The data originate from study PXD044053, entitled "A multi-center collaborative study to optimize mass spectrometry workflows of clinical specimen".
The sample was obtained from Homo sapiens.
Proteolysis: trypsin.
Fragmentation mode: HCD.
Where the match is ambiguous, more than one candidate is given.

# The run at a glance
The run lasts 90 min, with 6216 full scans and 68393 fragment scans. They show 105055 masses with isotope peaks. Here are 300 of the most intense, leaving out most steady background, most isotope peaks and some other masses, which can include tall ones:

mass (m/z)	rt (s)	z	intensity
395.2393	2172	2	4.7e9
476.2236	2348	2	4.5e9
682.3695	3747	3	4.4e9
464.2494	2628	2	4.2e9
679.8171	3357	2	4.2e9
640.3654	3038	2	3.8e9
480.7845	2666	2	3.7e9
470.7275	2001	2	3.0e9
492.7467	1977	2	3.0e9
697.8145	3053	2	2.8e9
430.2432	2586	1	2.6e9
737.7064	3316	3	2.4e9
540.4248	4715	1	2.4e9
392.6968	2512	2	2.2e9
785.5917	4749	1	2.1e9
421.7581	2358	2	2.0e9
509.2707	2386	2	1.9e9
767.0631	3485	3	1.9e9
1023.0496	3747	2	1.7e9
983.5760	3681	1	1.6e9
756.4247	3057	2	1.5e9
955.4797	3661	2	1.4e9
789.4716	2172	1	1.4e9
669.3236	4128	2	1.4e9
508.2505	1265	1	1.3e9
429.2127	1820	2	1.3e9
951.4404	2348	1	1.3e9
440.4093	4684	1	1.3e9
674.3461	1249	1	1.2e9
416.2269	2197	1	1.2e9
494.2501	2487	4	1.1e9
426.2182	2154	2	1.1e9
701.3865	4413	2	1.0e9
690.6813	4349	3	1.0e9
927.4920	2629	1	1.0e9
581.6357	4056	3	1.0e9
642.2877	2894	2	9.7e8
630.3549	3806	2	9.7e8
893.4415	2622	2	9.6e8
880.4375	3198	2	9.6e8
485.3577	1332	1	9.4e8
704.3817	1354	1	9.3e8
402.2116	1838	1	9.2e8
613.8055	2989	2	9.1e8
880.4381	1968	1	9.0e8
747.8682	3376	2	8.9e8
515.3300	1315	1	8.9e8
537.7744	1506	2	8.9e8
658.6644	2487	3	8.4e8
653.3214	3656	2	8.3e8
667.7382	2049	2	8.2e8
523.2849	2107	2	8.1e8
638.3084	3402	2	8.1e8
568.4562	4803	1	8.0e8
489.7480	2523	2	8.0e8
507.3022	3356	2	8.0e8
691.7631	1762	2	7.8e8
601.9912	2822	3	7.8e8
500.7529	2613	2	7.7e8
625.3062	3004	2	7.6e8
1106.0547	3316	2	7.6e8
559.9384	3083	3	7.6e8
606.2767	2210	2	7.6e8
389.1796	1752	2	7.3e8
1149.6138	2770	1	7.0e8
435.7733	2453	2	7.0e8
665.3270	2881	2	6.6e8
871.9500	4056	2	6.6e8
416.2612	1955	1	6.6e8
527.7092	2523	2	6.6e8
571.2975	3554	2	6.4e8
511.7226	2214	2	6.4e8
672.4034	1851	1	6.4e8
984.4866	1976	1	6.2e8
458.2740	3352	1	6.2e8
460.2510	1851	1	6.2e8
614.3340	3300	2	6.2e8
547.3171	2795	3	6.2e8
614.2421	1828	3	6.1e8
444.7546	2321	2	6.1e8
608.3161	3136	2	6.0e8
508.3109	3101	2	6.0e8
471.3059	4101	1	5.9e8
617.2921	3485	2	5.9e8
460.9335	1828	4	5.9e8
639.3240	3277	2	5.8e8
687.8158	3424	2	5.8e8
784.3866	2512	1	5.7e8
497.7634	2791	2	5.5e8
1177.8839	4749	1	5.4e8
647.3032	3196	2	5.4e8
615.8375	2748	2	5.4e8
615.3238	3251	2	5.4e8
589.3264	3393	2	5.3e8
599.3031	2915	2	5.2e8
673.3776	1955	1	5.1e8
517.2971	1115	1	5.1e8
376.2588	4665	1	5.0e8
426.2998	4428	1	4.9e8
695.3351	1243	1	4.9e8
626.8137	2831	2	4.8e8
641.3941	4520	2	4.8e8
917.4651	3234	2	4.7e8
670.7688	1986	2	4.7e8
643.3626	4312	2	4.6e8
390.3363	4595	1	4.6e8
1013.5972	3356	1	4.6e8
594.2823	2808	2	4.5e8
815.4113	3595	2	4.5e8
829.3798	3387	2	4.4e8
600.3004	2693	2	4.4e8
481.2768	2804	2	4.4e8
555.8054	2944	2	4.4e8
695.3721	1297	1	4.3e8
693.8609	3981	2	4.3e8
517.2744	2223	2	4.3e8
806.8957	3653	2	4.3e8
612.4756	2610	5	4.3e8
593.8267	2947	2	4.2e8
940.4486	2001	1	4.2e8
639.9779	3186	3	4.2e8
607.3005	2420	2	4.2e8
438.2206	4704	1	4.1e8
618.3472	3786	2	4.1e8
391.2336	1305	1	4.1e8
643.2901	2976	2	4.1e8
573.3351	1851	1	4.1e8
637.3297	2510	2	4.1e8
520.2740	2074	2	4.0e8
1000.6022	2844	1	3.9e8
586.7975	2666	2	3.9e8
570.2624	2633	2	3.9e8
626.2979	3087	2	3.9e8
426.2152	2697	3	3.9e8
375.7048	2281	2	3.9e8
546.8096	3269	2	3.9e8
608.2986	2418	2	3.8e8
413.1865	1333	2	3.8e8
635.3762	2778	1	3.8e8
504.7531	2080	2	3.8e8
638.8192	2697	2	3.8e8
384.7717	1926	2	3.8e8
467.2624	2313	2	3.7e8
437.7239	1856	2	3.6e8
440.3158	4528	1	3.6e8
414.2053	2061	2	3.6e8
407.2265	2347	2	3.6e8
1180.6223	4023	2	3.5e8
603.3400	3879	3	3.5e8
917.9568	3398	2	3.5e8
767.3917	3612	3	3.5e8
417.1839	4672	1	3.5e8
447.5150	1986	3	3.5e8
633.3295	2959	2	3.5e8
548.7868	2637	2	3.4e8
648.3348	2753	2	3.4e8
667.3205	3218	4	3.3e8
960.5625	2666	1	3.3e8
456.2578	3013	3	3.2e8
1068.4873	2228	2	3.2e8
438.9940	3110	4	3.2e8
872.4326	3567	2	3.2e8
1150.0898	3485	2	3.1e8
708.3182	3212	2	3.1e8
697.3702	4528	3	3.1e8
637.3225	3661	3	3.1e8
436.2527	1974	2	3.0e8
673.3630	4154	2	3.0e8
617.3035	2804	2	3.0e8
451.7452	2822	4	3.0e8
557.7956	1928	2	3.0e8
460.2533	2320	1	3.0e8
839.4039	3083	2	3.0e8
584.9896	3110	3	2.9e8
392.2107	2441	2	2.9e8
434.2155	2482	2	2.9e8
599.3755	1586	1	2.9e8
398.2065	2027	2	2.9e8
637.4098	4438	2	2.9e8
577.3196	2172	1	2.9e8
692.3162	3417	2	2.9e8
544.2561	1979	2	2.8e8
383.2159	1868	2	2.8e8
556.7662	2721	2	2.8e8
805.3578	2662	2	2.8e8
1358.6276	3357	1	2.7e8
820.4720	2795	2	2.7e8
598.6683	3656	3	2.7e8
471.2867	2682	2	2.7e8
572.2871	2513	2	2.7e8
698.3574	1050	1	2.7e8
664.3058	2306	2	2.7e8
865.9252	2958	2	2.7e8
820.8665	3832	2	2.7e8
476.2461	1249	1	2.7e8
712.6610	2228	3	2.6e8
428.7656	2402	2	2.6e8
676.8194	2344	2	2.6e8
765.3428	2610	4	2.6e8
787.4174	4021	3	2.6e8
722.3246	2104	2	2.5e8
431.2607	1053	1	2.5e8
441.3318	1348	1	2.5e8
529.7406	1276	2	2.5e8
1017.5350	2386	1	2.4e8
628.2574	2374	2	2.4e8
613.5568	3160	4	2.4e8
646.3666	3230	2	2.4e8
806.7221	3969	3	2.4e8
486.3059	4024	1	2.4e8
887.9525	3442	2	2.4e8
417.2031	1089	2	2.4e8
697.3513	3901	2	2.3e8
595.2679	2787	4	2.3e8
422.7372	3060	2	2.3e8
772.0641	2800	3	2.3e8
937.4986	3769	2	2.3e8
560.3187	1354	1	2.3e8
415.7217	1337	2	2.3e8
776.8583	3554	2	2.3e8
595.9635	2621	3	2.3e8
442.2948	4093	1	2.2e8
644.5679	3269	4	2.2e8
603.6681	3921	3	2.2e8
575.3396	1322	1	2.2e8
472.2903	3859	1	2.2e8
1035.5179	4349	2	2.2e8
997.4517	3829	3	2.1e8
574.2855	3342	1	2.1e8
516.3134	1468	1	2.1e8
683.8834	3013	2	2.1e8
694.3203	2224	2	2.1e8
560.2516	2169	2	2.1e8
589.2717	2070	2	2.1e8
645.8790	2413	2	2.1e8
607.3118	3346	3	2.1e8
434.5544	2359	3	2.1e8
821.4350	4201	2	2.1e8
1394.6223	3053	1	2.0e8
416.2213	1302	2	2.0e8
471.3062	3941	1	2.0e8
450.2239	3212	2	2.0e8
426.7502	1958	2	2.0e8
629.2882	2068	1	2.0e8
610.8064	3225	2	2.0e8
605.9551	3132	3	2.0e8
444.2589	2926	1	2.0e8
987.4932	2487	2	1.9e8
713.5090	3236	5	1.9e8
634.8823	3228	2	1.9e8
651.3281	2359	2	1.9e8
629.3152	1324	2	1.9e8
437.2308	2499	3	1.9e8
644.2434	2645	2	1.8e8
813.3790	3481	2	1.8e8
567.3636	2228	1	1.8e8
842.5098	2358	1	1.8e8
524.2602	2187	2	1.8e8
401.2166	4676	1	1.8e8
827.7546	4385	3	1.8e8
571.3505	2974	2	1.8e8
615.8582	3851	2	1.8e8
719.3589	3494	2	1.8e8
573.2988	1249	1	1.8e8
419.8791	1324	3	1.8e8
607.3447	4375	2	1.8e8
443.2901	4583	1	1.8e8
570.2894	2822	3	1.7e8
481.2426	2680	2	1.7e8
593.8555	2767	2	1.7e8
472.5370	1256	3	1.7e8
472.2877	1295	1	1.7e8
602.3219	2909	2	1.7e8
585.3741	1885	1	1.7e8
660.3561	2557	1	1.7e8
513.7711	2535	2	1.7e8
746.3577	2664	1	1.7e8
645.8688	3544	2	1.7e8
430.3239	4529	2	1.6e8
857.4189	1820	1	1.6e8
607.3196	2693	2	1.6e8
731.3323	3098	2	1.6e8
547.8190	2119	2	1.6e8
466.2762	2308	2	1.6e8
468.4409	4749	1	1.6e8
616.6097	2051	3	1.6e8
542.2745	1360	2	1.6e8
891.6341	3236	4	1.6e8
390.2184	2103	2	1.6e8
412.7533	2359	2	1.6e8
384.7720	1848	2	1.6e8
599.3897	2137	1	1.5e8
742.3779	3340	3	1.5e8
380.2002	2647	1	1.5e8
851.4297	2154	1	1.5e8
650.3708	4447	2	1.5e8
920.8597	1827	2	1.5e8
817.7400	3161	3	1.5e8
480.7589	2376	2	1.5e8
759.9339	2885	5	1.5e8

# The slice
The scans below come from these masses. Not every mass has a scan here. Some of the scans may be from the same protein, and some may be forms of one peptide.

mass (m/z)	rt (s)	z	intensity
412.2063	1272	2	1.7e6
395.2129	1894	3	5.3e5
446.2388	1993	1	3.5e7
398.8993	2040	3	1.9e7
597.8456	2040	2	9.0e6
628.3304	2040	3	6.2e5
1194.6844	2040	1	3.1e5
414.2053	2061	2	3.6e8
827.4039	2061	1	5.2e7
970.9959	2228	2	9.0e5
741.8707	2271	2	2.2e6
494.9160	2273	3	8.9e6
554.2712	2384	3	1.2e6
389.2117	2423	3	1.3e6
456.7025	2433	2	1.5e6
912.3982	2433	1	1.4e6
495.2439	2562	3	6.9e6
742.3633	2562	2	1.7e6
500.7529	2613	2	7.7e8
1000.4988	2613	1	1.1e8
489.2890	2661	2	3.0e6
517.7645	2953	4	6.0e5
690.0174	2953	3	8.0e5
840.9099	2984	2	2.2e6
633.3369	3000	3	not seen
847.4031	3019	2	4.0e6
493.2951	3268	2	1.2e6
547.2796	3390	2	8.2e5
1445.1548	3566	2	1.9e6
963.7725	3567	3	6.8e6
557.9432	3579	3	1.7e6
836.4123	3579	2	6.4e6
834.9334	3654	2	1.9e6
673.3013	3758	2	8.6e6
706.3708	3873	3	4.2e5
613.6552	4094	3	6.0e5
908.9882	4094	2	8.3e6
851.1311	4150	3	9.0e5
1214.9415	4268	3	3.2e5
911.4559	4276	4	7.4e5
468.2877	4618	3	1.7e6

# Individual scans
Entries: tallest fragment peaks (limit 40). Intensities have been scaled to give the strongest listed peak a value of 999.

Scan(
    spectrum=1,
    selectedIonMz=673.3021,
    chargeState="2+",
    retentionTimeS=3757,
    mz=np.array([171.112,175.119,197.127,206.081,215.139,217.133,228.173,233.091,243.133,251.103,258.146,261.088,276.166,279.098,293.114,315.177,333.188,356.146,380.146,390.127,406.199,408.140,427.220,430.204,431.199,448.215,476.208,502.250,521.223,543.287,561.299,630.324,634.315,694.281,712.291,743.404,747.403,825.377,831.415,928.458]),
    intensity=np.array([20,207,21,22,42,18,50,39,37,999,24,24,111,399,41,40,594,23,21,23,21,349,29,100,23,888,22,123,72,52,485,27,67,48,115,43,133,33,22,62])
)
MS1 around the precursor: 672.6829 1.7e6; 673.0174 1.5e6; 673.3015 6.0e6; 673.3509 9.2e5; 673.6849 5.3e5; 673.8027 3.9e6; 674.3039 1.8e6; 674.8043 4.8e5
Fragment ions:
y1	175.119
y2	276.166
y3	333.188
y4	448.215
y5	561.299
y6	712.291
y7	825.377
b2	279.098
b3	408.140
b4	521.223
y3-H2O	315.177
y4-H2O	430.204
y5-H2O	543.287
y6-H2O	694.281
b2-H2O	261.088
b3-H2O	390.127
a2	251.103
a3	380.146
int(EL-CO)	215.139
int(EL)	243.133
int(YE)	293.114
int(YEL)	406.199
Peptide: DYELLC(triox)LDGTR
Probability: 0.90

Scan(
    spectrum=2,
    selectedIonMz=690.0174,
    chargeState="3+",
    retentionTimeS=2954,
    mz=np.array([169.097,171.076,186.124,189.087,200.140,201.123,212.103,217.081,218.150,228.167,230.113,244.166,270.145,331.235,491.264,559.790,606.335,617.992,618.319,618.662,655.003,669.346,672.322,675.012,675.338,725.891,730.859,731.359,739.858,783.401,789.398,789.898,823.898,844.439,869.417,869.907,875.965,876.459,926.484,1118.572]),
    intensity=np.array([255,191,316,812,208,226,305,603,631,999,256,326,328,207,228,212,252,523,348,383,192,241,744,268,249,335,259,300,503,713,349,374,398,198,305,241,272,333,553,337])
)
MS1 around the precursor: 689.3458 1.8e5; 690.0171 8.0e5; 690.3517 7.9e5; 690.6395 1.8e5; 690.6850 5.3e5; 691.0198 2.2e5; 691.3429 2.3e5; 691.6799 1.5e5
Fragment ions:
y2	218.150
y3	331.235
y4	491.264
y11++	669.346
y12++	725.891
y13++	783.401
y14++	875.965
y15++	926.484
y15+++	617.992
b2	217.081
b6	731.359
b7	844.439
b12++	739.858
b13++	789.398
b14++	869.417
y2-H2O	200.140
y2-NH3	201.123
b12-H2O++	730.859
a2	189.087
b13++ isotope	789.898
Peptide: SETK(cam)DLLFRDDTVC(cam)LAK
Probability: 0.90

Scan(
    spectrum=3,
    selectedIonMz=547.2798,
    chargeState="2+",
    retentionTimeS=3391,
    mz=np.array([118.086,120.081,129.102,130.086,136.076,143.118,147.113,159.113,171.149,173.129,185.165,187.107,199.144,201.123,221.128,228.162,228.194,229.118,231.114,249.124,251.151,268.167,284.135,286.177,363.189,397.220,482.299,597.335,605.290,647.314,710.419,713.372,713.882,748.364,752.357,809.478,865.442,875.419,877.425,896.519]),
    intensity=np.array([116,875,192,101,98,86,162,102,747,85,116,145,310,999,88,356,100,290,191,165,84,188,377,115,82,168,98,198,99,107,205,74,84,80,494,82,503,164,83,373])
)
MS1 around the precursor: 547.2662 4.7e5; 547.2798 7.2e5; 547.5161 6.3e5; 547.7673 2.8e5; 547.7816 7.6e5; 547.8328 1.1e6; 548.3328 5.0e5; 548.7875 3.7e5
Fragment ions:
y1	118.086
y5	605.290
y6	752.357
y7	865.442
b2	229.118
b7	875.419
a2	201.123
imm. F	120.081
Peptide: DLLFRDDTV
Probability: 0.99

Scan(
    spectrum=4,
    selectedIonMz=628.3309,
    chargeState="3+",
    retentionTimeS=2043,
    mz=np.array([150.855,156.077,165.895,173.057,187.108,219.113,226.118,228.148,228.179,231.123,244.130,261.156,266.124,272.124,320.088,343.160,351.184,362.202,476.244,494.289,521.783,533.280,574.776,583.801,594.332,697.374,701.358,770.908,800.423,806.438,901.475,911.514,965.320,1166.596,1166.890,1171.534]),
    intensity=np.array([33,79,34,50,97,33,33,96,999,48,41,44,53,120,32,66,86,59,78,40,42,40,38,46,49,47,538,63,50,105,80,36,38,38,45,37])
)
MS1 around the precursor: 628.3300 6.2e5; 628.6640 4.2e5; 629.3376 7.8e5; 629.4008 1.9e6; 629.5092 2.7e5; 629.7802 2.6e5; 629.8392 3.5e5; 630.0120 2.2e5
Fragment ions:
y3	261.156
y4	362.202
y5	476.244
y7	701.358
y7++	351.184
y8	800.423
y9	901.475
y11	1166.596
y11++	583.801
y13++	697.374
y14++	770.908
y15++	806.438
b2	173.057
b3	272.124
b4	343.160
y2-NH3	187.108
b10-H2O++	533.280
a3	244.130
int(AF)	219.113
int(PQ)	226.118
int(HQ)	266.124
Peptide: GDVAFVKHQTVPQNTGGK
Probability: 0.99

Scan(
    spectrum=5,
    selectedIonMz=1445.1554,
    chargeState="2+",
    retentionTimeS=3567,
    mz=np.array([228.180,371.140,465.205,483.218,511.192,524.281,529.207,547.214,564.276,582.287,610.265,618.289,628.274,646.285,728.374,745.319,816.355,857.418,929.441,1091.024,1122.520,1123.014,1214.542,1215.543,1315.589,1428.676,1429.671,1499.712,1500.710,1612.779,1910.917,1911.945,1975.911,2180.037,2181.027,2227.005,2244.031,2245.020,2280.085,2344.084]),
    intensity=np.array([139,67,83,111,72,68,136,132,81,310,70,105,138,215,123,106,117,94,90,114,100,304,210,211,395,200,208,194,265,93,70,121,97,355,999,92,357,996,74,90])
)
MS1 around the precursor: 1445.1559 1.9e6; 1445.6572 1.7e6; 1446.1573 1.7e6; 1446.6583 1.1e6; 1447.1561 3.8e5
Fragment ions:
y4	524.281
y6	728.374
y7	857.418
y11	1214.542
y12	1315.589
y13	1428.676
y14	1499.712
y15	1612.779
y21	2244.031
y21++	1122.520
b6	547.214
b7	646.285
y18-CH4SO	1910.917
y21-CH4SO	2180.037
y21-NH3	2227.005
b4-H2O	371.140
b6-CH4SO	483.218
b6-H2O	529.207
b7-CH4SO	582.287
b7-H2O	628.274
a7	618.289
y11 isotope	1215.543
y13 isotope	1429.671
y14 isotope	1500.710
Peptide: M(ox)GPSSAVPGDSM(ox)QLAITGGNEEGFFTTR
Probability: 0.90

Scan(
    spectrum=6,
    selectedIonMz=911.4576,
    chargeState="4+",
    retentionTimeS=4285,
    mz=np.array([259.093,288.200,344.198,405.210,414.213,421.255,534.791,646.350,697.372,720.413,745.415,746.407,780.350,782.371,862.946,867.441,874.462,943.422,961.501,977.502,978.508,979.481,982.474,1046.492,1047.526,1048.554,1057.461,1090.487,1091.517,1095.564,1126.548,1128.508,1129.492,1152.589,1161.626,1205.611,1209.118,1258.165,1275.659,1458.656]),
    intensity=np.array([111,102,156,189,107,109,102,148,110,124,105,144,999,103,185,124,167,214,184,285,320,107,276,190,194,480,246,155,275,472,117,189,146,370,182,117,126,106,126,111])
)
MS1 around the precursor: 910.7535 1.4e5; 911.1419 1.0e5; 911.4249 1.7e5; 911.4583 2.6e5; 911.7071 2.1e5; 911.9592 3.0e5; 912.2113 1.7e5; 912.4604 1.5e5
Fragment ions:
y3	405.210
y6	780.350
y7	943.422
y8	1057.461
y9	1128.508
y19++	1046.492
y21++	1152.589
b4	421.255
b6	720.413
b7	867.441
b8	982.474
b9	1095.564
b23++	1258.165
int(PFV)	344.198
Peptide: AVIHWIM(ox)DIPFVLSANLHGGDLVANYPYDETR
Probability: 0.90

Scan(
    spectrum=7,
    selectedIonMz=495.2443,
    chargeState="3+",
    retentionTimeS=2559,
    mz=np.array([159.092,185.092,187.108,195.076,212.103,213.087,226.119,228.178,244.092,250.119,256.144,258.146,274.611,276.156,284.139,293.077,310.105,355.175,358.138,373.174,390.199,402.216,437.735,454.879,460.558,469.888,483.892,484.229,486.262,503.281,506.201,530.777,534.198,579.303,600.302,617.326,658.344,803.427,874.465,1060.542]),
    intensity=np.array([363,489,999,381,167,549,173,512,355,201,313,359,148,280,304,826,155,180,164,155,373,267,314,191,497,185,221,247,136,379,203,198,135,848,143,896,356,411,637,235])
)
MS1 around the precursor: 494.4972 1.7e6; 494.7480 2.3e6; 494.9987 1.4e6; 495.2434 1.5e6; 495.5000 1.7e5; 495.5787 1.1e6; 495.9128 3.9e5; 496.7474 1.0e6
Fragment ions:
y2	276.156
y3	390.199
y4	503.281
y5	617.326
y6	803.427
y6++	402.216
y7	874.465
y7++	437.735
y8	1060.542
y8++	530.777
y9++	579.303
b2	212.103
y2-H2O	258.146
y3-NH3	373.174
y4-NH3	486.262
y5-NH3	600.302
b2-NH3	195.076
b3-NH3	310.105
int(PD-CO)	185.092
int(PD)	213.087
int(NE)	244.092
int(PW-CO)	256.144
int(PW)	284.139
int(PWA)	355.175
imm. W	159.092
Peptide: NPDPWAK(cm)NLNEK
Probability: 0.75
Close rivals: something unlisted [0.25]

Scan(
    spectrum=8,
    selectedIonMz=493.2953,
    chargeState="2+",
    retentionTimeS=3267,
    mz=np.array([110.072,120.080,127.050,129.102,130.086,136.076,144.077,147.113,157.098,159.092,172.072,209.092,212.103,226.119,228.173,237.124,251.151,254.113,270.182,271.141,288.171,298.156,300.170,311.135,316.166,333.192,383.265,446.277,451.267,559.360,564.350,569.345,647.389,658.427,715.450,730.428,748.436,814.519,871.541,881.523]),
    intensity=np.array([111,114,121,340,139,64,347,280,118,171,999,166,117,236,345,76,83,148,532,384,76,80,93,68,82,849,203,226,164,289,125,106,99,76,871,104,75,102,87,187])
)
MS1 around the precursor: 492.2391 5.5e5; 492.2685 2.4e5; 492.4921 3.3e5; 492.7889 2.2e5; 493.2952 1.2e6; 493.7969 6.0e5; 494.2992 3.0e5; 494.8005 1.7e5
Fragment ions:
y1	147.113
y2	333.192
y3	446.277
y4	559.360
y5	658.427
y6	715.450
y7	814.519
y8	871.541
b2	172.072
b3	271.141
y1-H2O	129.102
y1-NH3	130.086
y2-NH3	316.166
b3-NH3	254.113
b4-NH3	311.135
a2	144.077
int(GV)	157.098
int(GVL)	270.182
int(IW)	300.170
int(GVLI)	383.265
imm. W	159.092
Peptide: NGVGVLIWK
Probability: 0.99

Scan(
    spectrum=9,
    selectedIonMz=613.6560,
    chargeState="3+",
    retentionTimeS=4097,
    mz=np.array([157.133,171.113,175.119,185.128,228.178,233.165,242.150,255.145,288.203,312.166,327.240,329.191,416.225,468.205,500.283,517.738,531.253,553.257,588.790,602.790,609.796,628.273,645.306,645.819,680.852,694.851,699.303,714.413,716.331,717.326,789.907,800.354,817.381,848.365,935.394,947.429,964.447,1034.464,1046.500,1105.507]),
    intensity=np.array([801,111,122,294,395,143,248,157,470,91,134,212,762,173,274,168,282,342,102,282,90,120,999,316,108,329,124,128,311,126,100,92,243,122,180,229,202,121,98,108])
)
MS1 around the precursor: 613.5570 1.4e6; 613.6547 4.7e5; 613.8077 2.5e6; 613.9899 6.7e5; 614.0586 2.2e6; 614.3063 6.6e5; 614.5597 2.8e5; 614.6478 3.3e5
Fragment ions:
y1	175.119
y2	288.203
y4	500.283
y6	714.413
y13++	789.907
a2	233.165
Peptide: FLEQELETITIPDLR and a sodium ion in place of a proton (+21.982 Da), position not fixed by the fragments
Probability: 0.40
Close rivals: something unlisted [0.60]

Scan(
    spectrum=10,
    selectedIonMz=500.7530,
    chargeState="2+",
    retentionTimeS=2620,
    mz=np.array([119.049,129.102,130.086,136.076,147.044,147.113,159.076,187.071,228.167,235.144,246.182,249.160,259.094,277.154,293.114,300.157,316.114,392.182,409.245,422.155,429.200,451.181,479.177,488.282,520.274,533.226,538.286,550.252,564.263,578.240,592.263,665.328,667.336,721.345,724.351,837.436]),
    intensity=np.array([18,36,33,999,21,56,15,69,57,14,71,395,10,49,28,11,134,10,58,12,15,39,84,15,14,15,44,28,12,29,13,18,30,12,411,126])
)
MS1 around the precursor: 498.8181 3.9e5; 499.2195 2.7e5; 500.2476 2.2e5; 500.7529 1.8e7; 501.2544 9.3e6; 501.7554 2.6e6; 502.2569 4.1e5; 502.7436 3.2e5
Fragment ions:
y1	147.113
y2	246.182
y3	409.245
y4	538.286
y5	667.336
y6	724.351
y7	837.436
b2	277.154
b5	592.263
y1-H2O	129.102
y1-NH3	130.086
y4-H2O	520.274
a2	249.160
a5	564.263
int(GE-CO)	159.076
int(GE)	187.071
int(EE)	259.094
int(EY)	293.114
int(LGE)	300.157
int(GEE)	316.114
int(EYV)	392.182
int(EEY)	422.155
int(LGEE)	429.200
int(GEEY)	479.177
imm. Y	136.076
Peptide: YLGEEYVK
Probability: 0.99

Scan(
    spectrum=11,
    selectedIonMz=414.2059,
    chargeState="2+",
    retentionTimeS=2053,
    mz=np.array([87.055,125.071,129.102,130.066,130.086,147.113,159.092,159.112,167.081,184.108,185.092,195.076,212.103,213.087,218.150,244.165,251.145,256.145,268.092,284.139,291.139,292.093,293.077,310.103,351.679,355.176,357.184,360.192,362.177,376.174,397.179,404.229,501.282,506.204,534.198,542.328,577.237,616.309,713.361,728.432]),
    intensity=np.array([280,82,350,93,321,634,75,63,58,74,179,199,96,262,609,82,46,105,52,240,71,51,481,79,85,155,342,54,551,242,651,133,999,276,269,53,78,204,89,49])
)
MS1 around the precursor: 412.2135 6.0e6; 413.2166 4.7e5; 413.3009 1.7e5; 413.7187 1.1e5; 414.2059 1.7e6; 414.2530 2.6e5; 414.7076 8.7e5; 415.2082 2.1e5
Fragment ions:
y1	147.113
y2	218.150
y3	404.229
y4	501.282
y4++	251.145
y5	616.309
y6	713.361
y6++	357.184
b2	212.103
y1-H2O	129.102
y1-NH3	130.086
b2-NH3	195.076
b3-NH3	310.103
a1	87.055
a2	184.108
int(PD-CO)	185.092
int(PD)	213.087
int(PW-CO)	256.145
int(PW)	284.139
int(PWA)	355.176
imm. W	159.092
Peptide: NPDPWAK
Probability: 0.99

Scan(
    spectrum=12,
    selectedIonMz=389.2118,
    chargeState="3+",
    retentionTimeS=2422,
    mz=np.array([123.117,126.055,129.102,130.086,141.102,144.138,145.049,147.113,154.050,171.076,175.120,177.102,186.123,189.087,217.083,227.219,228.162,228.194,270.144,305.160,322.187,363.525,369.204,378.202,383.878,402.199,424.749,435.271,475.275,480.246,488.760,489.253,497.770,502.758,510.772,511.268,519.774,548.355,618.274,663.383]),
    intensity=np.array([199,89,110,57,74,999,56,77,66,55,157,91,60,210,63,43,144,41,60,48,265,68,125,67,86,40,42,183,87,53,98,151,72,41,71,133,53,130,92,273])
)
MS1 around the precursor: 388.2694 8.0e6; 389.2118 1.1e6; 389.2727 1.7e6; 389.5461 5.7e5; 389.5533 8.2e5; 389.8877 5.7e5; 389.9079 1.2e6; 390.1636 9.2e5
Relative to scan 2, this peptide measures about 902.42 Da lighter. The peaks in common include scan 2's b2. Shifted by that mass, divided by the ion's charge: scan 2's y14++ to 424.749 (y6++ here), y15++ to 475.275 (y7++ here).
Fragment ions:
y1	175.120
y2	322.187
y3	435.271
y4	548.355
y5	663.383
y6++	424.749
y7++	475.275
b2	217.083
b5	618.274
y2-NH3	305.160
a2	189.087
int(TK(cam)D)	402.199
Peptide: SETK(cam)DLLFR
Probability: 0.75
Close rivals: something unlisted [0.25]

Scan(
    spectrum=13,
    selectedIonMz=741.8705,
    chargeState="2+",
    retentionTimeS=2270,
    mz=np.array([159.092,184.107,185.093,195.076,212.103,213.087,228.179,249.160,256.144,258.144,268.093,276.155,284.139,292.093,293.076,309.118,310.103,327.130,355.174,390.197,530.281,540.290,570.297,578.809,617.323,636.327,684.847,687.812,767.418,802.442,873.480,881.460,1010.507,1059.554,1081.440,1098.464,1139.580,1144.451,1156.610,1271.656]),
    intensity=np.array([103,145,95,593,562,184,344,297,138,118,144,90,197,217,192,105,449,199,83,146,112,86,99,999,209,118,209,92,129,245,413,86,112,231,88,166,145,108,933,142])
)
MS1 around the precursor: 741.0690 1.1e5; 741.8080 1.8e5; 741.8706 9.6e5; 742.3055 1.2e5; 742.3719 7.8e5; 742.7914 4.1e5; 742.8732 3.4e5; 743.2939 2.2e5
Against scan 11, this peptide measures about 655.33 Da heavier. Shared peaks include that scan's b2. Moved by the same mass, divided by the ion's charge: that scan's y1 to 802.442 (y6 here), y2 to 873.480 (y7 here), y3 to 1059.554 (y8 here), y4 to 1156.610 (y9 here), y4++ to 578.809 (y9++ here).
Fragment ions:
y2	276.155
y3	390.197
y5	617.323
y6	802.442
y7	873.480
y8	1059.554
y8++	530.281
y9	1156.610
y9++	578.809
y10++	636.327
y11++	684.847
b2	212.103
b3	327.130
y2-H2O	258.144
y9-NH3	1139.580
y9-NH3++	570.297
b2-NH3	195.076
b3-H2O	309.118
b3-NH3	310.103
a2	184.107
int(PD-CO)	185.093
int(PD)	213.087
int(PW-CO)	256.144
int(PW)	284.139
int(PWA)	355.174
int(PWAK(cam))	540.290
int(PWAK(cam)NL)	767.418
imm. W	159.092
Peptide: NPDPWAK(cam)NLNEK
Probability: 0.90

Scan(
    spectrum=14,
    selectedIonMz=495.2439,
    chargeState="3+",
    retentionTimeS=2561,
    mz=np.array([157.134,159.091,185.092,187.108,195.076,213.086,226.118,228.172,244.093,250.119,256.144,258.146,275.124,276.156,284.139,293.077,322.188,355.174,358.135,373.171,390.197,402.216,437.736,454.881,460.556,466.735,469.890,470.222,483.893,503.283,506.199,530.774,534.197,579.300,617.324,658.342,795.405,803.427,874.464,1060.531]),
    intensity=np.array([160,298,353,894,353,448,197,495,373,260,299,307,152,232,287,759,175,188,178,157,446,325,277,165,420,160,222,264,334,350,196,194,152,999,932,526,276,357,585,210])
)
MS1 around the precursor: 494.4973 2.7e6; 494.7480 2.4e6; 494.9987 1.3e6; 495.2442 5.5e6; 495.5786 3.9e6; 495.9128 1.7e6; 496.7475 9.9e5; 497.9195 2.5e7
Against scan 13, the neutral mass is about 0.98 Da heavier. Shared peaks include that scan's y2, y3 and y5. Shifted by that mass, divided by the ion's charge: scan 13's y6 to 803.427, y7 to 874.464, y8 to 1060.531, y8++ to 530.774, y9++ to 579.300.
Fragment ions:
y2	276.156
y3	390.197
y4	503.283
y5	617.324
y6	803.427
y6++	402.216
y7	874.464
y7++	437.736
y8	1060.531
y8++	530.774
y9++	579.300
y2-H2O	258.146
y3-NH3	373.171
b2-NH3	195.076
int(PD-CO)	185.092
int(PD)	213.086
int(NE)	244.093
int(PW-CO)	256.144
int(PW)	284.139
int(PWA)	355.174
imm. W	159.091
Peptide: NPDPWAK(cm)NLNEK
Probability: 0.75
Close rivals: something unlisted [0.25]

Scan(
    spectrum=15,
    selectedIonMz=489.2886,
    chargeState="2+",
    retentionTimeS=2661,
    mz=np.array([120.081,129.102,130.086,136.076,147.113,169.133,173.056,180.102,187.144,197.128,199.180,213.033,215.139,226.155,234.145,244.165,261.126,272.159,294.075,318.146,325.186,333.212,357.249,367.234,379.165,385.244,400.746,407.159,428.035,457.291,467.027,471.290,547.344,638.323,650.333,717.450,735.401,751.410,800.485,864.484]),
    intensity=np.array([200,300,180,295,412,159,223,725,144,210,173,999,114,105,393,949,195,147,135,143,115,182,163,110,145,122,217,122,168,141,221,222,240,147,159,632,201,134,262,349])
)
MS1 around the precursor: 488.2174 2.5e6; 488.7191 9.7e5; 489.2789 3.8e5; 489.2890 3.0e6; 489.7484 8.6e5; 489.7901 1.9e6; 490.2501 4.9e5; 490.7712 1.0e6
Fragment ions:
y1	147.113
y2	234.145
y3	333.212
y5	547.344
y7	717.450
y8	864.484
b2	261.126
b3	318.146
y1-H2O	129.102
y1-NH3	130.086
y4-NH3++	215.139
y8-CH4SO	800.485
b2-CH4SO	197.128
b4-CH4SO	367.234
prec-CH4SO++	457.291
int(GIT)	272.159
int(GITL)	385.244
Peptide: IM(ox)GITLVSK
Probability: 0.99

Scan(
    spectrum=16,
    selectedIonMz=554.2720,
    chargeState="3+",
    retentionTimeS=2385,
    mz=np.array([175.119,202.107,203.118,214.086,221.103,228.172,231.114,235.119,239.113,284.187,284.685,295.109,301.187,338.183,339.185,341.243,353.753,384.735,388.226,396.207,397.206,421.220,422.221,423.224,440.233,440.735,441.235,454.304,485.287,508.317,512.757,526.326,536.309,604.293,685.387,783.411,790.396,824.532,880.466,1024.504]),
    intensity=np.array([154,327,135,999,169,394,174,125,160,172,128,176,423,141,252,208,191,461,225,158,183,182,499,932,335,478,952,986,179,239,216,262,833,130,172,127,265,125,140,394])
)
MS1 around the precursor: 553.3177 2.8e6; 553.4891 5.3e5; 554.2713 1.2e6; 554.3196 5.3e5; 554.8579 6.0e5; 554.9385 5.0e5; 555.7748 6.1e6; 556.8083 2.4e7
Fragment ions:
y3	301.187
y4	388.226
y6	604.293
y8	790.396
y10	1024.504
y10++	512.757
b2	295.109
b2-CH4SO	231.114
Peptide: FM(ox)LTQPHSVSESPGK
Probability: 0.90

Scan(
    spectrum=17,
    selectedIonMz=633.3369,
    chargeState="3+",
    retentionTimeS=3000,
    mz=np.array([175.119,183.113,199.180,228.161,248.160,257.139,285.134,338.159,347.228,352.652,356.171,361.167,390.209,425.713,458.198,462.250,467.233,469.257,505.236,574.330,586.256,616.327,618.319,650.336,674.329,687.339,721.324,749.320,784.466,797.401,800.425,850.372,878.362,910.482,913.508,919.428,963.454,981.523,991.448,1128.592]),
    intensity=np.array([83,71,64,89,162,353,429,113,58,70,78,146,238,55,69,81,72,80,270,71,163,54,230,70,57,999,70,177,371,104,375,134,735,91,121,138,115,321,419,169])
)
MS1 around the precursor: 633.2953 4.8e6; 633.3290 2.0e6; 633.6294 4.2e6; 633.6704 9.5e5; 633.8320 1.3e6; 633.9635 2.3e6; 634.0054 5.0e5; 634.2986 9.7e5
Fragment ions:
y1	175.119
y5	574.330
y7	784.466
b4	462.250
b7++	425.713
b8-H2O++	467.233
Peptide: PQVHIQM(ox)TYPLQGLTR
Probability: 0.75
Close rivals: something unlisted [0.25]

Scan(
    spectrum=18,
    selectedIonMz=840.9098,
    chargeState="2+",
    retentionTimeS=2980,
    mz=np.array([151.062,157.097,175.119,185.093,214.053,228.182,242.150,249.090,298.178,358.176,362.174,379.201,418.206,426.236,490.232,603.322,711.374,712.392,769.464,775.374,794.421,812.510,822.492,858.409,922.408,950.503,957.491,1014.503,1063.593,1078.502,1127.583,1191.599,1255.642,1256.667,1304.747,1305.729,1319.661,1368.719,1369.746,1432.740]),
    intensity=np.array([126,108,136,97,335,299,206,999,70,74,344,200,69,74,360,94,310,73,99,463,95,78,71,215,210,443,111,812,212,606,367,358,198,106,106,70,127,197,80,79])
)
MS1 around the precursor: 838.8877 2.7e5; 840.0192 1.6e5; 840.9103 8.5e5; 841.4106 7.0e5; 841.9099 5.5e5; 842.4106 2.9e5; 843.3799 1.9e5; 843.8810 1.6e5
Fragment ions:
y1	175.119
y3	418.206
y7	922.408
y9	1078.502
y10	1191.599
y11	1319.661
y12	1432.740
b2	249.090
b3	362.174
b4	490.232
b5	603.322
b2-CH4SO	185.093
b3-CH4SO	298.178
b4-CH4SO	426.236
Peptide: TM(ox)LQIGVM(diox)PMLNER
Probability: 0.60
Close rivals: TM(ox)LQIGVMPM(diox)LNER [0.25]
The site of the modification is ambiguous.

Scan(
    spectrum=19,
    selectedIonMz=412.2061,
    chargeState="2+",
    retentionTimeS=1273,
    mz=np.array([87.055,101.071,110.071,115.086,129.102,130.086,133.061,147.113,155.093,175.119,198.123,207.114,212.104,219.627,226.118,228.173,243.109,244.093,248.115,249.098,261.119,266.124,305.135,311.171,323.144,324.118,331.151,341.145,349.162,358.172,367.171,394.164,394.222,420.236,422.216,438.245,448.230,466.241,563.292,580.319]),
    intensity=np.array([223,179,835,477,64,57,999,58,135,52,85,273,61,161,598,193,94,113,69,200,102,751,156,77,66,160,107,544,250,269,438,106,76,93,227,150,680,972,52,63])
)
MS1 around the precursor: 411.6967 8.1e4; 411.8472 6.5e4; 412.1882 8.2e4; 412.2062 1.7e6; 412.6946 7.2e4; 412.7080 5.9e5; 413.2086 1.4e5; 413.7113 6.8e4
Fragment ions:
y1	133.061
y2	261.119
y3	358.172
b2	266.124
b3	367.171
b4	466.241
b5	563.292
y2-H2O	243.109
y2-NH3	244.093
y3-NH3	341.145
b2-H2O	248.115
b2-NH3	249.098
b3-H2O	349.162
b4-H2O	448.230
a4	438.245
int(PQ-CO)	198.123
int(PQ)	226.118
imm. N	87.055
imm. Q	101.071
imm. H	110.071
Peptide: HQTVPQN
Probability: 0.98

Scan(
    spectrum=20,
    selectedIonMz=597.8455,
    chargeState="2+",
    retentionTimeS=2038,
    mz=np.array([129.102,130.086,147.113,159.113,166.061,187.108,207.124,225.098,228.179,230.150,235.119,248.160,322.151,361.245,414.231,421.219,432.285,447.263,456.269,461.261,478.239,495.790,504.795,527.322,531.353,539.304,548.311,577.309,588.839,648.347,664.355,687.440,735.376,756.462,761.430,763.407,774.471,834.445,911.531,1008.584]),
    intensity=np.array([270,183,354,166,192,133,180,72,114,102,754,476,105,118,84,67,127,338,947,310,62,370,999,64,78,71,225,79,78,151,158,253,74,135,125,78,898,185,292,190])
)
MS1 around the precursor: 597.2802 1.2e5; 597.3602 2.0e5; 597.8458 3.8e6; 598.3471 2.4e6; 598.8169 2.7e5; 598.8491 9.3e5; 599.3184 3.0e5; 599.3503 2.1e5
Fragment ions:
y1	147.113
y2	248.160
y3	361.245
y4	432.285
y5	531.353
y7	687.440
y8	774.471
y9	911.531
y9++	456.269
y10	1008.584
y10++	504.795
y11++	548.311
b2	187.108
b4	421.219
b8	763.407
b9	834.445
y1-H2O	129.102
y1-NH3	130.086
y2-H2O	230.150
y8-H2O	756.462
y9-H2O++	447.263
y10-H2O++	495.790
y11-H2O++	539.304
a2	159.113
prec-H2O++	588.839
int(PH-CO)	207.124
int(HS)	225.098
int(PH)	235.119
int(SPH)	322.151
int(PHSGV)	478.239
int(PHSGVV)	577.309
Peptide: VSPHSGVVALTK
Probability: 0.99

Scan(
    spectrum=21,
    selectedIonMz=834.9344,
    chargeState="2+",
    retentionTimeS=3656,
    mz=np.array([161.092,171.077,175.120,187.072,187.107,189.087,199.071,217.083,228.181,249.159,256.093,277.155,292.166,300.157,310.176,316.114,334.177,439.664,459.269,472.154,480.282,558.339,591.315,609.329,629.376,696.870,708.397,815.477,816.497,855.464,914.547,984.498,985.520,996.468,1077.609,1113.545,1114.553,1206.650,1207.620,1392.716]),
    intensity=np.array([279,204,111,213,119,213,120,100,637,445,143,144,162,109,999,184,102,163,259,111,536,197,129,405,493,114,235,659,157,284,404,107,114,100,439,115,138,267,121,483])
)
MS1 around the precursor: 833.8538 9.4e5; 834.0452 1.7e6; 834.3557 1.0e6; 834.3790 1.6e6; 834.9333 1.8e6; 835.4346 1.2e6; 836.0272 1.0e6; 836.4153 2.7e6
Relative to scan 10, the neutral mass is about 668.36 Da heavier. Shared peaks include scan 10's b2. Moved by the same mass: scan 10's y1 to 815.477 (y7 here), y2 to 914.547 (y8 here), y3 to 1077.609 (y9 here), y4 to 1206.650 (y10 here), y6 to 1392.716 (y12 here).
Fragment ions:
y1	175.120
y4	459.269
y5	558.339
y6	629.376
y7	815.477
y8	914.547
y9	1077.609
y10	1206.650
y12	1392.716
b2	277.155
b3	334.177
a2	249.159
int(LGE)	300.157
int(GEE)	316.114
Peptide: YLGEEYVK(cm)AVGNLR
Probability: 0.75
Close rivals: something unlisted [0.25]

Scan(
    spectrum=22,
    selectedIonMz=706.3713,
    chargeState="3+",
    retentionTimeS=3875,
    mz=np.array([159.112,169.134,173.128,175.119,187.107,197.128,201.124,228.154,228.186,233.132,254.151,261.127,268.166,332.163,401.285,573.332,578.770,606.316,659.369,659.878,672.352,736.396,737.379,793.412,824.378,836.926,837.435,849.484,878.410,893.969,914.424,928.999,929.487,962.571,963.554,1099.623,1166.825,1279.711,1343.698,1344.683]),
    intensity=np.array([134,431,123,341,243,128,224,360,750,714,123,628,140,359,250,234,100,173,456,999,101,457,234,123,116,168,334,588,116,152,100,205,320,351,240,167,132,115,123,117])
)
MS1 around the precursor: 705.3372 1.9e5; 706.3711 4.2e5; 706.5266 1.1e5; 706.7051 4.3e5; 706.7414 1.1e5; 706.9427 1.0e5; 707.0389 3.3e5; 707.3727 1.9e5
Fragment ions:
y1	175.119
y3	401.285
y5	573.332
y6	736.396
y7	849.484
y8	962.571
y9	1099.623
y11	1343.698
y11++	672.352
y13++	793.412
y14++	836.926
y16++	928.999
b2	261.127
b3	332.163
y10-NH3++	606.316
b2-CH4SO	197.128
b3-CH4SO	268.166
a2	233.132
int(LS-CO)	173.128
int(LS)	201.124
y14++ isotope	837.435
Peptide: M(ox)LALSLEDEHLLYGDIIR
Probability: 0.99

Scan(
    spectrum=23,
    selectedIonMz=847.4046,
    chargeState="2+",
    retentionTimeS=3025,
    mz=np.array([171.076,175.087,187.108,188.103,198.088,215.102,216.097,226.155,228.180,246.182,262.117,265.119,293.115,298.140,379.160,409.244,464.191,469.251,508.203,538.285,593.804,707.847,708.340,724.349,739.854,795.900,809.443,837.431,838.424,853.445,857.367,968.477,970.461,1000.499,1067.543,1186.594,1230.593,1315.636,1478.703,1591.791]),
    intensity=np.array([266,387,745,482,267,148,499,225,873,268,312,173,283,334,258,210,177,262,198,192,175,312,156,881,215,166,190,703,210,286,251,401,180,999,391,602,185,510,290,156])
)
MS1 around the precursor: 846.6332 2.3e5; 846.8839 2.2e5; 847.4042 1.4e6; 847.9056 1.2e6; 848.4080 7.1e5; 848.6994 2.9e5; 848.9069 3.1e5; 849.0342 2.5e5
Against scan 10, the neutral mass is about 693.30 Da heavier. The peaks in common include that scan's y2, y3, y4, y6 and y7. Moved by the same mass: scan 10's b2 to 970.461 (b7 here).
Fragment ions:
y2	246.182
y3	409.244
y4	538.285
y6	724.349
y7	837.431
y8	1000.499
y9	1186.594
y9++	593.804
y10	1315.636
y11	1478.703
y11++	739.854
b2	216.097
b3	379.160
b4	508.203
b6	857.367
b7	970.461
b2-H2O	198.088
a2	188.103
int(TY)	265.119
int(YE)	293.115
Peptide: NTYEK(cm)YLGEEYVK
Probability: 0.75
Close rivals: something unlisted [0.25]

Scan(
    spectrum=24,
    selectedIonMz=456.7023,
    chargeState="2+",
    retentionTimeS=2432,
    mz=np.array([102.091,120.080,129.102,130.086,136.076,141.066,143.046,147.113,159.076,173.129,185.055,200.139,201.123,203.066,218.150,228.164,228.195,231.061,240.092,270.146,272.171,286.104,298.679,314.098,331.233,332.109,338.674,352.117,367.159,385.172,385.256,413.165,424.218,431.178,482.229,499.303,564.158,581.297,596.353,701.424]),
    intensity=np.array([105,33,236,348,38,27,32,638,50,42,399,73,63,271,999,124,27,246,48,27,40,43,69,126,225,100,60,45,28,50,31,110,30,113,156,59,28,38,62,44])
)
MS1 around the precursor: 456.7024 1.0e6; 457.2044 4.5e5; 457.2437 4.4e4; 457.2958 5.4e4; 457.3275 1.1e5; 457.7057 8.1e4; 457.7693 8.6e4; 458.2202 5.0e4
Fragment ions:
y1	147.113
y2	218.150
y3	331.233
y4	482.229
y5	581.297
b2	231.061
b3	332.109
b4	431.178
y1-H2O	129.102
y1-NH3	130.086
y2-H2O	200.139
y2-NH3	201.123
b3-H2O	314.098
b4-H2O	413.165
b5-H2O	564.158
a2	203.066
int(TVC(triox))	352.117
Peptide: DDTVC(triox)LAK
Probability: 0.90

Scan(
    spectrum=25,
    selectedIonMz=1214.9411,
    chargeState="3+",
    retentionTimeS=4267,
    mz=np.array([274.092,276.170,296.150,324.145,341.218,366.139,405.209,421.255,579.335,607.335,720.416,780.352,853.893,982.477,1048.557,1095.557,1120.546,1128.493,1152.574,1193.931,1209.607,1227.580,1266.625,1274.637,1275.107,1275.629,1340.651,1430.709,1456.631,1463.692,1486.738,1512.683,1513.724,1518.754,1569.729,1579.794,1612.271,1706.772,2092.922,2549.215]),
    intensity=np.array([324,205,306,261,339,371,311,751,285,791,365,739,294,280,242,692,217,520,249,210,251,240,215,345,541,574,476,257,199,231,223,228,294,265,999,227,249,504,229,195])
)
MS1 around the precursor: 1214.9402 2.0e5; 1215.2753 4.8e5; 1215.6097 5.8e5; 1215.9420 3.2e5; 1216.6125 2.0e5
The same neutral mass as scan 6, in a different charge state and at about the same time. The peaks in common include scan 6's b4, b6, b8, b9, y3, y6, y9 and y21++.
Fragment ions:
y2	276.170
y3	405.209
y6	780.352
y9	1128.493
y10	1227.580
y11	1340.651
y13	1512.683
y14	1569.729
y15	1706.772
y15++	853.893
y21++	1152.574
y23++	1274.637
y27++	1518.754
y29+++	1120.546
b4	421.255
b5	607.335
b6	720.416
b8	982.477
b9	1095.557
y27-CH4SO++	1486.738
int(HW-CO)	296.150
int(HW)	324.145
Peptide: AVIHWIM(ox)DIPFVLSANLHGGDLVANYPYDETR
Probability: 0.90

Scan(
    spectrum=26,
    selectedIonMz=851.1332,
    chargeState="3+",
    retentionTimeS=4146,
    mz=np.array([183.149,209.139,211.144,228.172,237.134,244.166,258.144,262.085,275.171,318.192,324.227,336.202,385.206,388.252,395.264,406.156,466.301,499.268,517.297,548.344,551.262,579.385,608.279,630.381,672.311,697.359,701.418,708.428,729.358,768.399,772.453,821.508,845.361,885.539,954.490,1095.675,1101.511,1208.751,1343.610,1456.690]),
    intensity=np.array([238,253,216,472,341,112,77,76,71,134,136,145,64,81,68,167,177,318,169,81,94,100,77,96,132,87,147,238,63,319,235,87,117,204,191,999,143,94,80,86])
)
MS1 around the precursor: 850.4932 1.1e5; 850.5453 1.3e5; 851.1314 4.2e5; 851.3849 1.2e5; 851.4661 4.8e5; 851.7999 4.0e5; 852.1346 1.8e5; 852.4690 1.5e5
Fragment ions:
y2	275.171
y3	388.252
y4	517.297
y5	630.381
y6	701.418
y7	772.453
y8	885.539
y10	1095.675
y10++	548.344
y11	1208.751
b2	237.134
b3	336.202
b4	499.268
b6	697.359
b7	768.399
b8	954.490
b9	1101.511
b9++	551.262
b10++	608.279
b11	1343.610
b11++	672.311
b12	1456.690
y2-NH3	258.144
b3-H2O	318.192
a2	209.139
int(LP-CO)	183.149
int(LP)	211.144
int(M(ox)N)	262.085
int(LPL)	324.227
int(AAIE)	385.206
int(PLLA)	395.264
int(PLLAA)	466.301
int(PLLAAI)	579.385
Peptide: HVVYPTAWM(ox)NQLPLLAAIEIQK
Probability: 0.99

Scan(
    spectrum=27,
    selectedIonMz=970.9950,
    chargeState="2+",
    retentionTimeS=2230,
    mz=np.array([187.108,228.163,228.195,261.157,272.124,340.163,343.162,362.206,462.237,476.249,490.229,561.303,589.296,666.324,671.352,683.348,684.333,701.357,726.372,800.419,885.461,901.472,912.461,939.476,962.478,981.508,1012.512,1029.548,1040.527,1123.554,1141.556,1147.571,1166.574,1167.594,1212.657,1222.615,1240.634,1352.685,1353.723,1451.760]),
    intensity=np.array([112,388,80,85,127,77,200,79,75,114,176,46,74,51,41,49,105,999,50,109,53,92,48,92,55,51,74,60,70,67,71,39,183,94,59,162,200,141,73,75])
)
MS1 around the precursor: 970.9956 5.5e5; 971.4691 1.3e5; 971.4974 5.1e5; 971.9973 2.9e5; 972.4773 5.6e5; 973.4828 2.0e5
Against scan 4, this peptide measures about 58.00 Da heavier. The peaks in common include scan 4's b4, y3, y4, y5, y7, y8, y9 and y11. Moved by the same mass, divided by the ion's charge: scan 4's y13++ to 726.372.
Fragment ions:
y3	261.157
y4	362.206
y5	476.249
y7	701.357
y8	800.419
y9	901.472
y10	1029.548
y11	1166.574
y12	1352.685
y13	1451.760
y13++	726.372
b3	272.124
b4	343.162
b5	490.229
b6	589.296
b8	912.461
b9	1040.527
b10	1141.556
b11	1240.634
y2-NH3	187.108
y7-H2O	683.348
y7-NH3	684.333
y10-NH3	1012.512
b10-H2O	1123.554
b11-H2O	1222.615
a5	462.237
a6	561.303
prec-NH3++	962.478
int(PQN)	340.163
Peptide: GDVAFVK(cm)HQTVPQNTGGK
Probability: 0.75
Close rivals: something unlisted [0.25]

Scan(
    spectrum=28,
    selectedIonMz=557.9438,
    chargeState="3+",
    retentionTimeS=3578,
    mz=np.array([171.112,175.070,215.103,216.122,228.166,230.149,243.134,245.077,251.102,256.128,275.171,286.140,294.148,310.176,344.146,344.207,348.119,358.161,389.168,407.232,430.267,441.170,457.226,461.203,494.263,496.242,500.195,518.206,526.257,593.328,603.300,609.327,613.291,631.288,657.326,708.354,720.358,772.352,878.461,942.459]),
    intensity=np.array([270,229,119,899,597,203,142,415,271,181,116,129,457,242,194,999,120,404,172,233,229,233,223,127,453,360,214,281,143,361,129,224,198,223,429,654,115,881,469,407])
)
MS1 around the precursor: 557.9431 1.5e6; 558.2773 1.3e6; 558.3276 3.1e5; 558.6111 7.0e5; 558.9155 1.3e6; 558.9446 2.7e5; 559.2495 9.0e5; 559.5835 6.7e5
Fragment ions:
y2	294.148
y3	407.232
y4	494.263
y5	657.326
y6	772.352
y8	942.459
b2	175.070
b4	389.168
b5	518.206
b6	631.288
y2-CH4SO	230.149
y4-CH4SO	430.267
y5-CH4SO	593.328
y6-CH4SO	708.354
y8-CH4SO	878.461
b3-H2O	256.128
b5-H2O	500.195
a6	603.300
int(GID)	286.140
int(VDE)	344.146
int(DEL)	358.161
int(VDEL)	457.226
Peptide: SSVDELVGIDYSLM(ox)K
Probability: 0.99

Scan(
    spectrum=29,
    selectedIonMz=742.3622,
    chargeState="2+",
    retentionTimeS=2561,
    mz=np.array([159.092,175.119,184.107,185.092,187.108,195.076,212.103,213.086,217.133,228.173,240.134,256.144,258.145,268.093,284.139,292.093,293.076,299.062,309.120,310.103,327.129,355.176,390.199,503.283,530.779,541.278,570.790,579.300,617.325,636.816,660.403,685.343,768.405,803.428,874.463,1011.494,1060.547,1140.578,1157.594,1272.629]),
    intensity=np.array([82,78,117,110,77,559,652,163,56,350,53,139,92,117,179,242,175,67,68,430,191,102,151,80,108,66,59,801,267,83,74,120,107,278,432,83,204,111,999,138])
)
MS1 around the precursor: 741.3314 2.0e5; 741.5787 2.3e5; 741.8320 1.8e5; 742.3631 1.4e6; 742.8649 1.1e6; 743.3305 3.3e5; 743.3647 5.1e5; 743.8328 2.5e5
Compared with scan 13, the neutral mass is about 0.98 Da heavier. The peaks in common include scan 13's b2, b3, y3 and y5. Shifted by that mass, divided by the ion's charge: that scan's y6 to 803.428, y7 to 874.463, y8 to 1060.547, y8++ to 530.779, y9 to 1157.594.
Fragment ions:
y3	390.199
y4	503.283
y5	617.325
y6	803.428
y7	874.463
y8	1060.547
y8++	530.779
y9	1157.594
y9++	579.300
y10	1272.629
y10++	636.816
y11++	685.343
b2	212.103
b3	327.129
y2-H2O	258.145
y9-NH3	1140.578
y9-NH3++	570.790
b2-NH3	195.076
b3-H2O	309.120
b3-NH3	310.103
a2	184.107
int(PD-CO)	185.092
int(PD)	213.086
int(PW-CO)	256.144
int(PW)	284.139
int(PWA)	355.176
int(PWAK(cm))	541.278
int(PWAK(cm)NL)	768.405
imm. W	159.092
Peptide: NPDPWAK(cm)NLNEK
Probability: 0.75
Close rivals: something unlisted [0.25]

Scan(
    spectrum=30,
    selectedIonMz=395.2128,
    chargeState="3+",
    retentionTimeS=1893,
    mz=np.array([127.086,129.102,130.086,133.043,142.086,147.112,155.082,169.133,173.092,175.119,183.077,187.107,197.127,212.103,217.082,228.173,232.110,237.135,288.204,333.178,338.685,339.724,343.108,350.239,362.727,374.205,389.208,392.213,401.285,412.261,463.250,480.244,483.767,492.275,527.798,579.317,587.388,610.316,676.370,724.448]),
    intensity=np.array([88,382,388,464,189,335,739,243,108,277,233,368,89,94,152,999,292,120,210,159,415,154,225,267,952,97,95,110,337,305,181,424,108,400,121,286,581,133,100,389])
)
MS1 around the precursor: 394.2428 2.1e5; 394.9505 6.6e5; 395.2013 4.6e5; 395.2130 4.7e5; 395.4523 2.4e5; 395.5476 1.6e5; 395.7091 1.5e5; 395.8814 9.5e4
Fragment ions:
y1	175.119
y2	288.204
y3	401.285
y4	587.388
y5	724.448
y5++	362.727
y6++	412.261
y7++	492.275
y8++	527.798
y7-NH3++	483.767
b2-H2O	183.077
b3-H2O	343.108
a2	173.092
prec-H2O+++	389.208
imm. C(cam)	133.043
Peptide: EAC(cam)VHK(cm)ILR
Probability: 0.75
Close rivals: something unlisted [0.25]

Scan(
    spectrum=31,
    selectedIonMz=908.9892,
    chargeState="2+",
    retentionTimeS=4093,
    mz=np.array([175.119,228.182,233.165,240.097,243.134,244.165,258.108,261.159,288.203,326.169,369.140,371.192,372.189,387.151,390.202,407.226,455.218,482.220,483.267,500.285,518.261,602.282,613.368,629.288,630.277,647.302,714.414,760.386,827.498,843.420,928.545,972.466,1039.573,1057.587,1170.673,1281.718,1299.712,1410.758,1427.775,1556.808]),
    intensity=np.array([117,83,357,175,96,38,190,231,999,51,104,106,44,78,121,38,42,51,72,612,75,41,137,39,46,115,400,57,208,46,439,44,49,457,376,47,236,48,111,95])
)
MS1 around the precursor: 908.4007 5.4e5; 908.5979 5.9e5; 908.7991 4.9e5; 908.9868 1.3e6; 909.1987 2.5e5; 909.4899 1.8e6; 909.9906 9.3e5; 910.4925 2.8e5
Fragment ions:
y1	175.119
y2	288.203
y4	500.285
y5	613.368
y6	714.414
y7	827.498
y8	928.545
y9	1057.587
y10	1170.673
y11	1299.712
y12	1427.775
y13	1556.808
b2	261.159
b3	390.202
b4	518.261
b5	647.302
b6	760.386
y9-H2O	1039.573
y12-NH3	1410.758
b3-H2O	372.189
b5-H2O	629.288
b5-NH3	630.277
b8-H2O	972.466
a2	233.165
int(EQ-H2O)	240.097
int(LE)	243.134
int(EQ)	258.108
int(IPD)	326.169
int(EQE-H2O)	369.140
int(LEQ)	371.192
int(EQE)	387.151
Peptide: FLEQELETITIPDLR
Probability: 0.99

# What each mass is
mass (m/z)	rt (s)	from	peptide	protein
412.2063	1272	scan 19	HQTVPQN	TF
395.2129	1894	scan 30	EAC(cam)VHK(cm)ILR (uncertain)	TF, if the peptide is right
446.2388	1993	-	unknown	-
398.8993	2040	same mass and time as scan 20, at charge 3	VSPHSGVVALTK	FBLN1
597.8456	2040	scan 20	VSPHSGVVALTK	FBLN1
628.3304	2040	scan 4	GDVAFVKHQTVPQNTGGK	TF
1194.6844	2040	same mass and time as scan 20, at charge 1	VSPHSGVVALTK	FBLN1
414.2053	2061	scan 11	NPDPWAK	TF
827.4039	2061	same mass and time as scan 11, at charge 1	NPDPWAK	TF
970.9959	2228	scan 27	GDVAFVK(cm)HQTVPQNTGGK (uncertain)	TF, if the peptide is right
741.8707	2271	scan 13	NPDPWAK(cam)NLNEK	TF
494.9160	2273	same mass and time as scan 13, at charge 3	NPDPWAK(cam)NLNEK	TF
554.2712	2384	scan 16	FM(ox)LTQPHSVSESPGK	IGLV6-57
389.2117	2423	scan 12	SETK(cam)DLLFR (uncertain)	TF, if the peptide is right
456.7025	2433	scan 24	DDTVC(triox)LAK	TF
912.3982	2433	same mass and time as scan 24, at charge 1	DDTVC(triox)LAK	TF
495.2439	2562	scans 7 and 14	NPDPWAK(cm)NLNEK (uncertain)	TF, if the peptide is right
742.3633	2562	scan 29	NPDPWAK(cm)NLNEK (uncertain)	TF, if the peptide is right
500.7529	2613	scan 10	YLGEEYVK	TF
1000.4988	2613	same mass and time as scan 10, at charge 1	YLGEEYVK	TF
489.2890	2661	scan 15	IM(ox)GITLVSK	LYVE1
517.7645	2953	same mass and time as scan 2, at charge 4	SETK(cam)DLLFRDDTVC(cam)LAK	TF
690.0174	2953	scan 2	SETK(cam)DLLFRDDTVC(cam)LAK	TF
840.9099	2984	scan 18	TM(ox)LQIGVM(diox)PMLNER (site uncertain)	PLTP
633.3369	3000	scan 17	PQVHIQM(ox)TYPLQGLTR (uncertain)	CADM1, if the peptide is right
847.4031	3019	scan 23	NTYEK(cm)YLGEEYVK (uncertain)	TF, if the peptide is right
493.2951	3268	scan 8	NGVGVLIWK	LYVE1
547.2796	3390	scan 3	DLLFRDDTV	TF
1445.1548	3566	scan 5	M(ox)GPSSAVPGDSM(ox)QLAITGGNEEGFFTTR	FBLN1
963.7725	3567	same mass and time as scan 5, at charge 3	M(ox)GPSSAVPGDSM(ox)QLAITGGNEEGFFTTR	FBLN1
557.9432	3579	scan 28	SSVDELVGIDYSLM(ox)K	PLTP
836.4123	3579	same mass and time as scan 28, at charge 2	SSVDELVGIDYSLM(ox)K	PLTP
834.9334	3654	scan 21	YLGEEYVK(cm)AVGNLR (uncertain)	TF, if the peptide is right
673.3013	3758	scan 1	DYELLC(triox)LDGTR	TF
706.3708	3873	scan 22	M(ox)LALSLEDEHLLYGDIIR	B3GALNT1
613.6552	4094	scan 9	FLEQELETITIPDLR plus a sodium ion in place of a proton (+21.982 Da), site not determined (only a guess)	PLTP, if the peptide is right
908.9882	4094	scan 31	FLEQELETITIPDLR	PLTP
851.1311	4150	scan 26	HVVYPTAWM(ox)NQLPLLAAIEIQK	BTD
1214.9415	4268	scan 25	AVIHWIM(ox)DIPFVLSANLHGGDLVANYPYDETR	CPE
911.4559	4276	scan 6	AVIHWIM(ox)DIPFVLSANLHGGDLVANYPYDETR	CPE
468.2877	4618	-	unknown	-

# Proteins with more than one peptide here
- Scans 1, 2, 3, 4, 10, 11, 13, 19 and 24: 9 peptides of Serotransferrin (TF, P02787). These scans cover residues 547-587, 643-659 and 669-676 of its 698 residues. Scans 7, 12, 14, 21, 23, 27, 29 and 30 may belong here too.
- Scans 5 and 20: 2 peptides of Isoform C of Fibulin-1 (FBLN1, P23142-4). These scans cover residues 606-633 and 635-646 of its 683 residues.
- Scans 8 and 15: 2 peptides of Lymphatic vessel endothelial hyaluronic acid receptor 1 (LYVE1, Q9Y5Y7). These scans cover residues 38-46 and 109-117 of its 322 residues.
- Scans 18, 28 and 31: 3 peptides of Phospholipid transfer protein (PLTP, P55058). These scans cover residues 41-55, 207-221 and 416-429 of its 493 residues. Scan 9 may belong here too.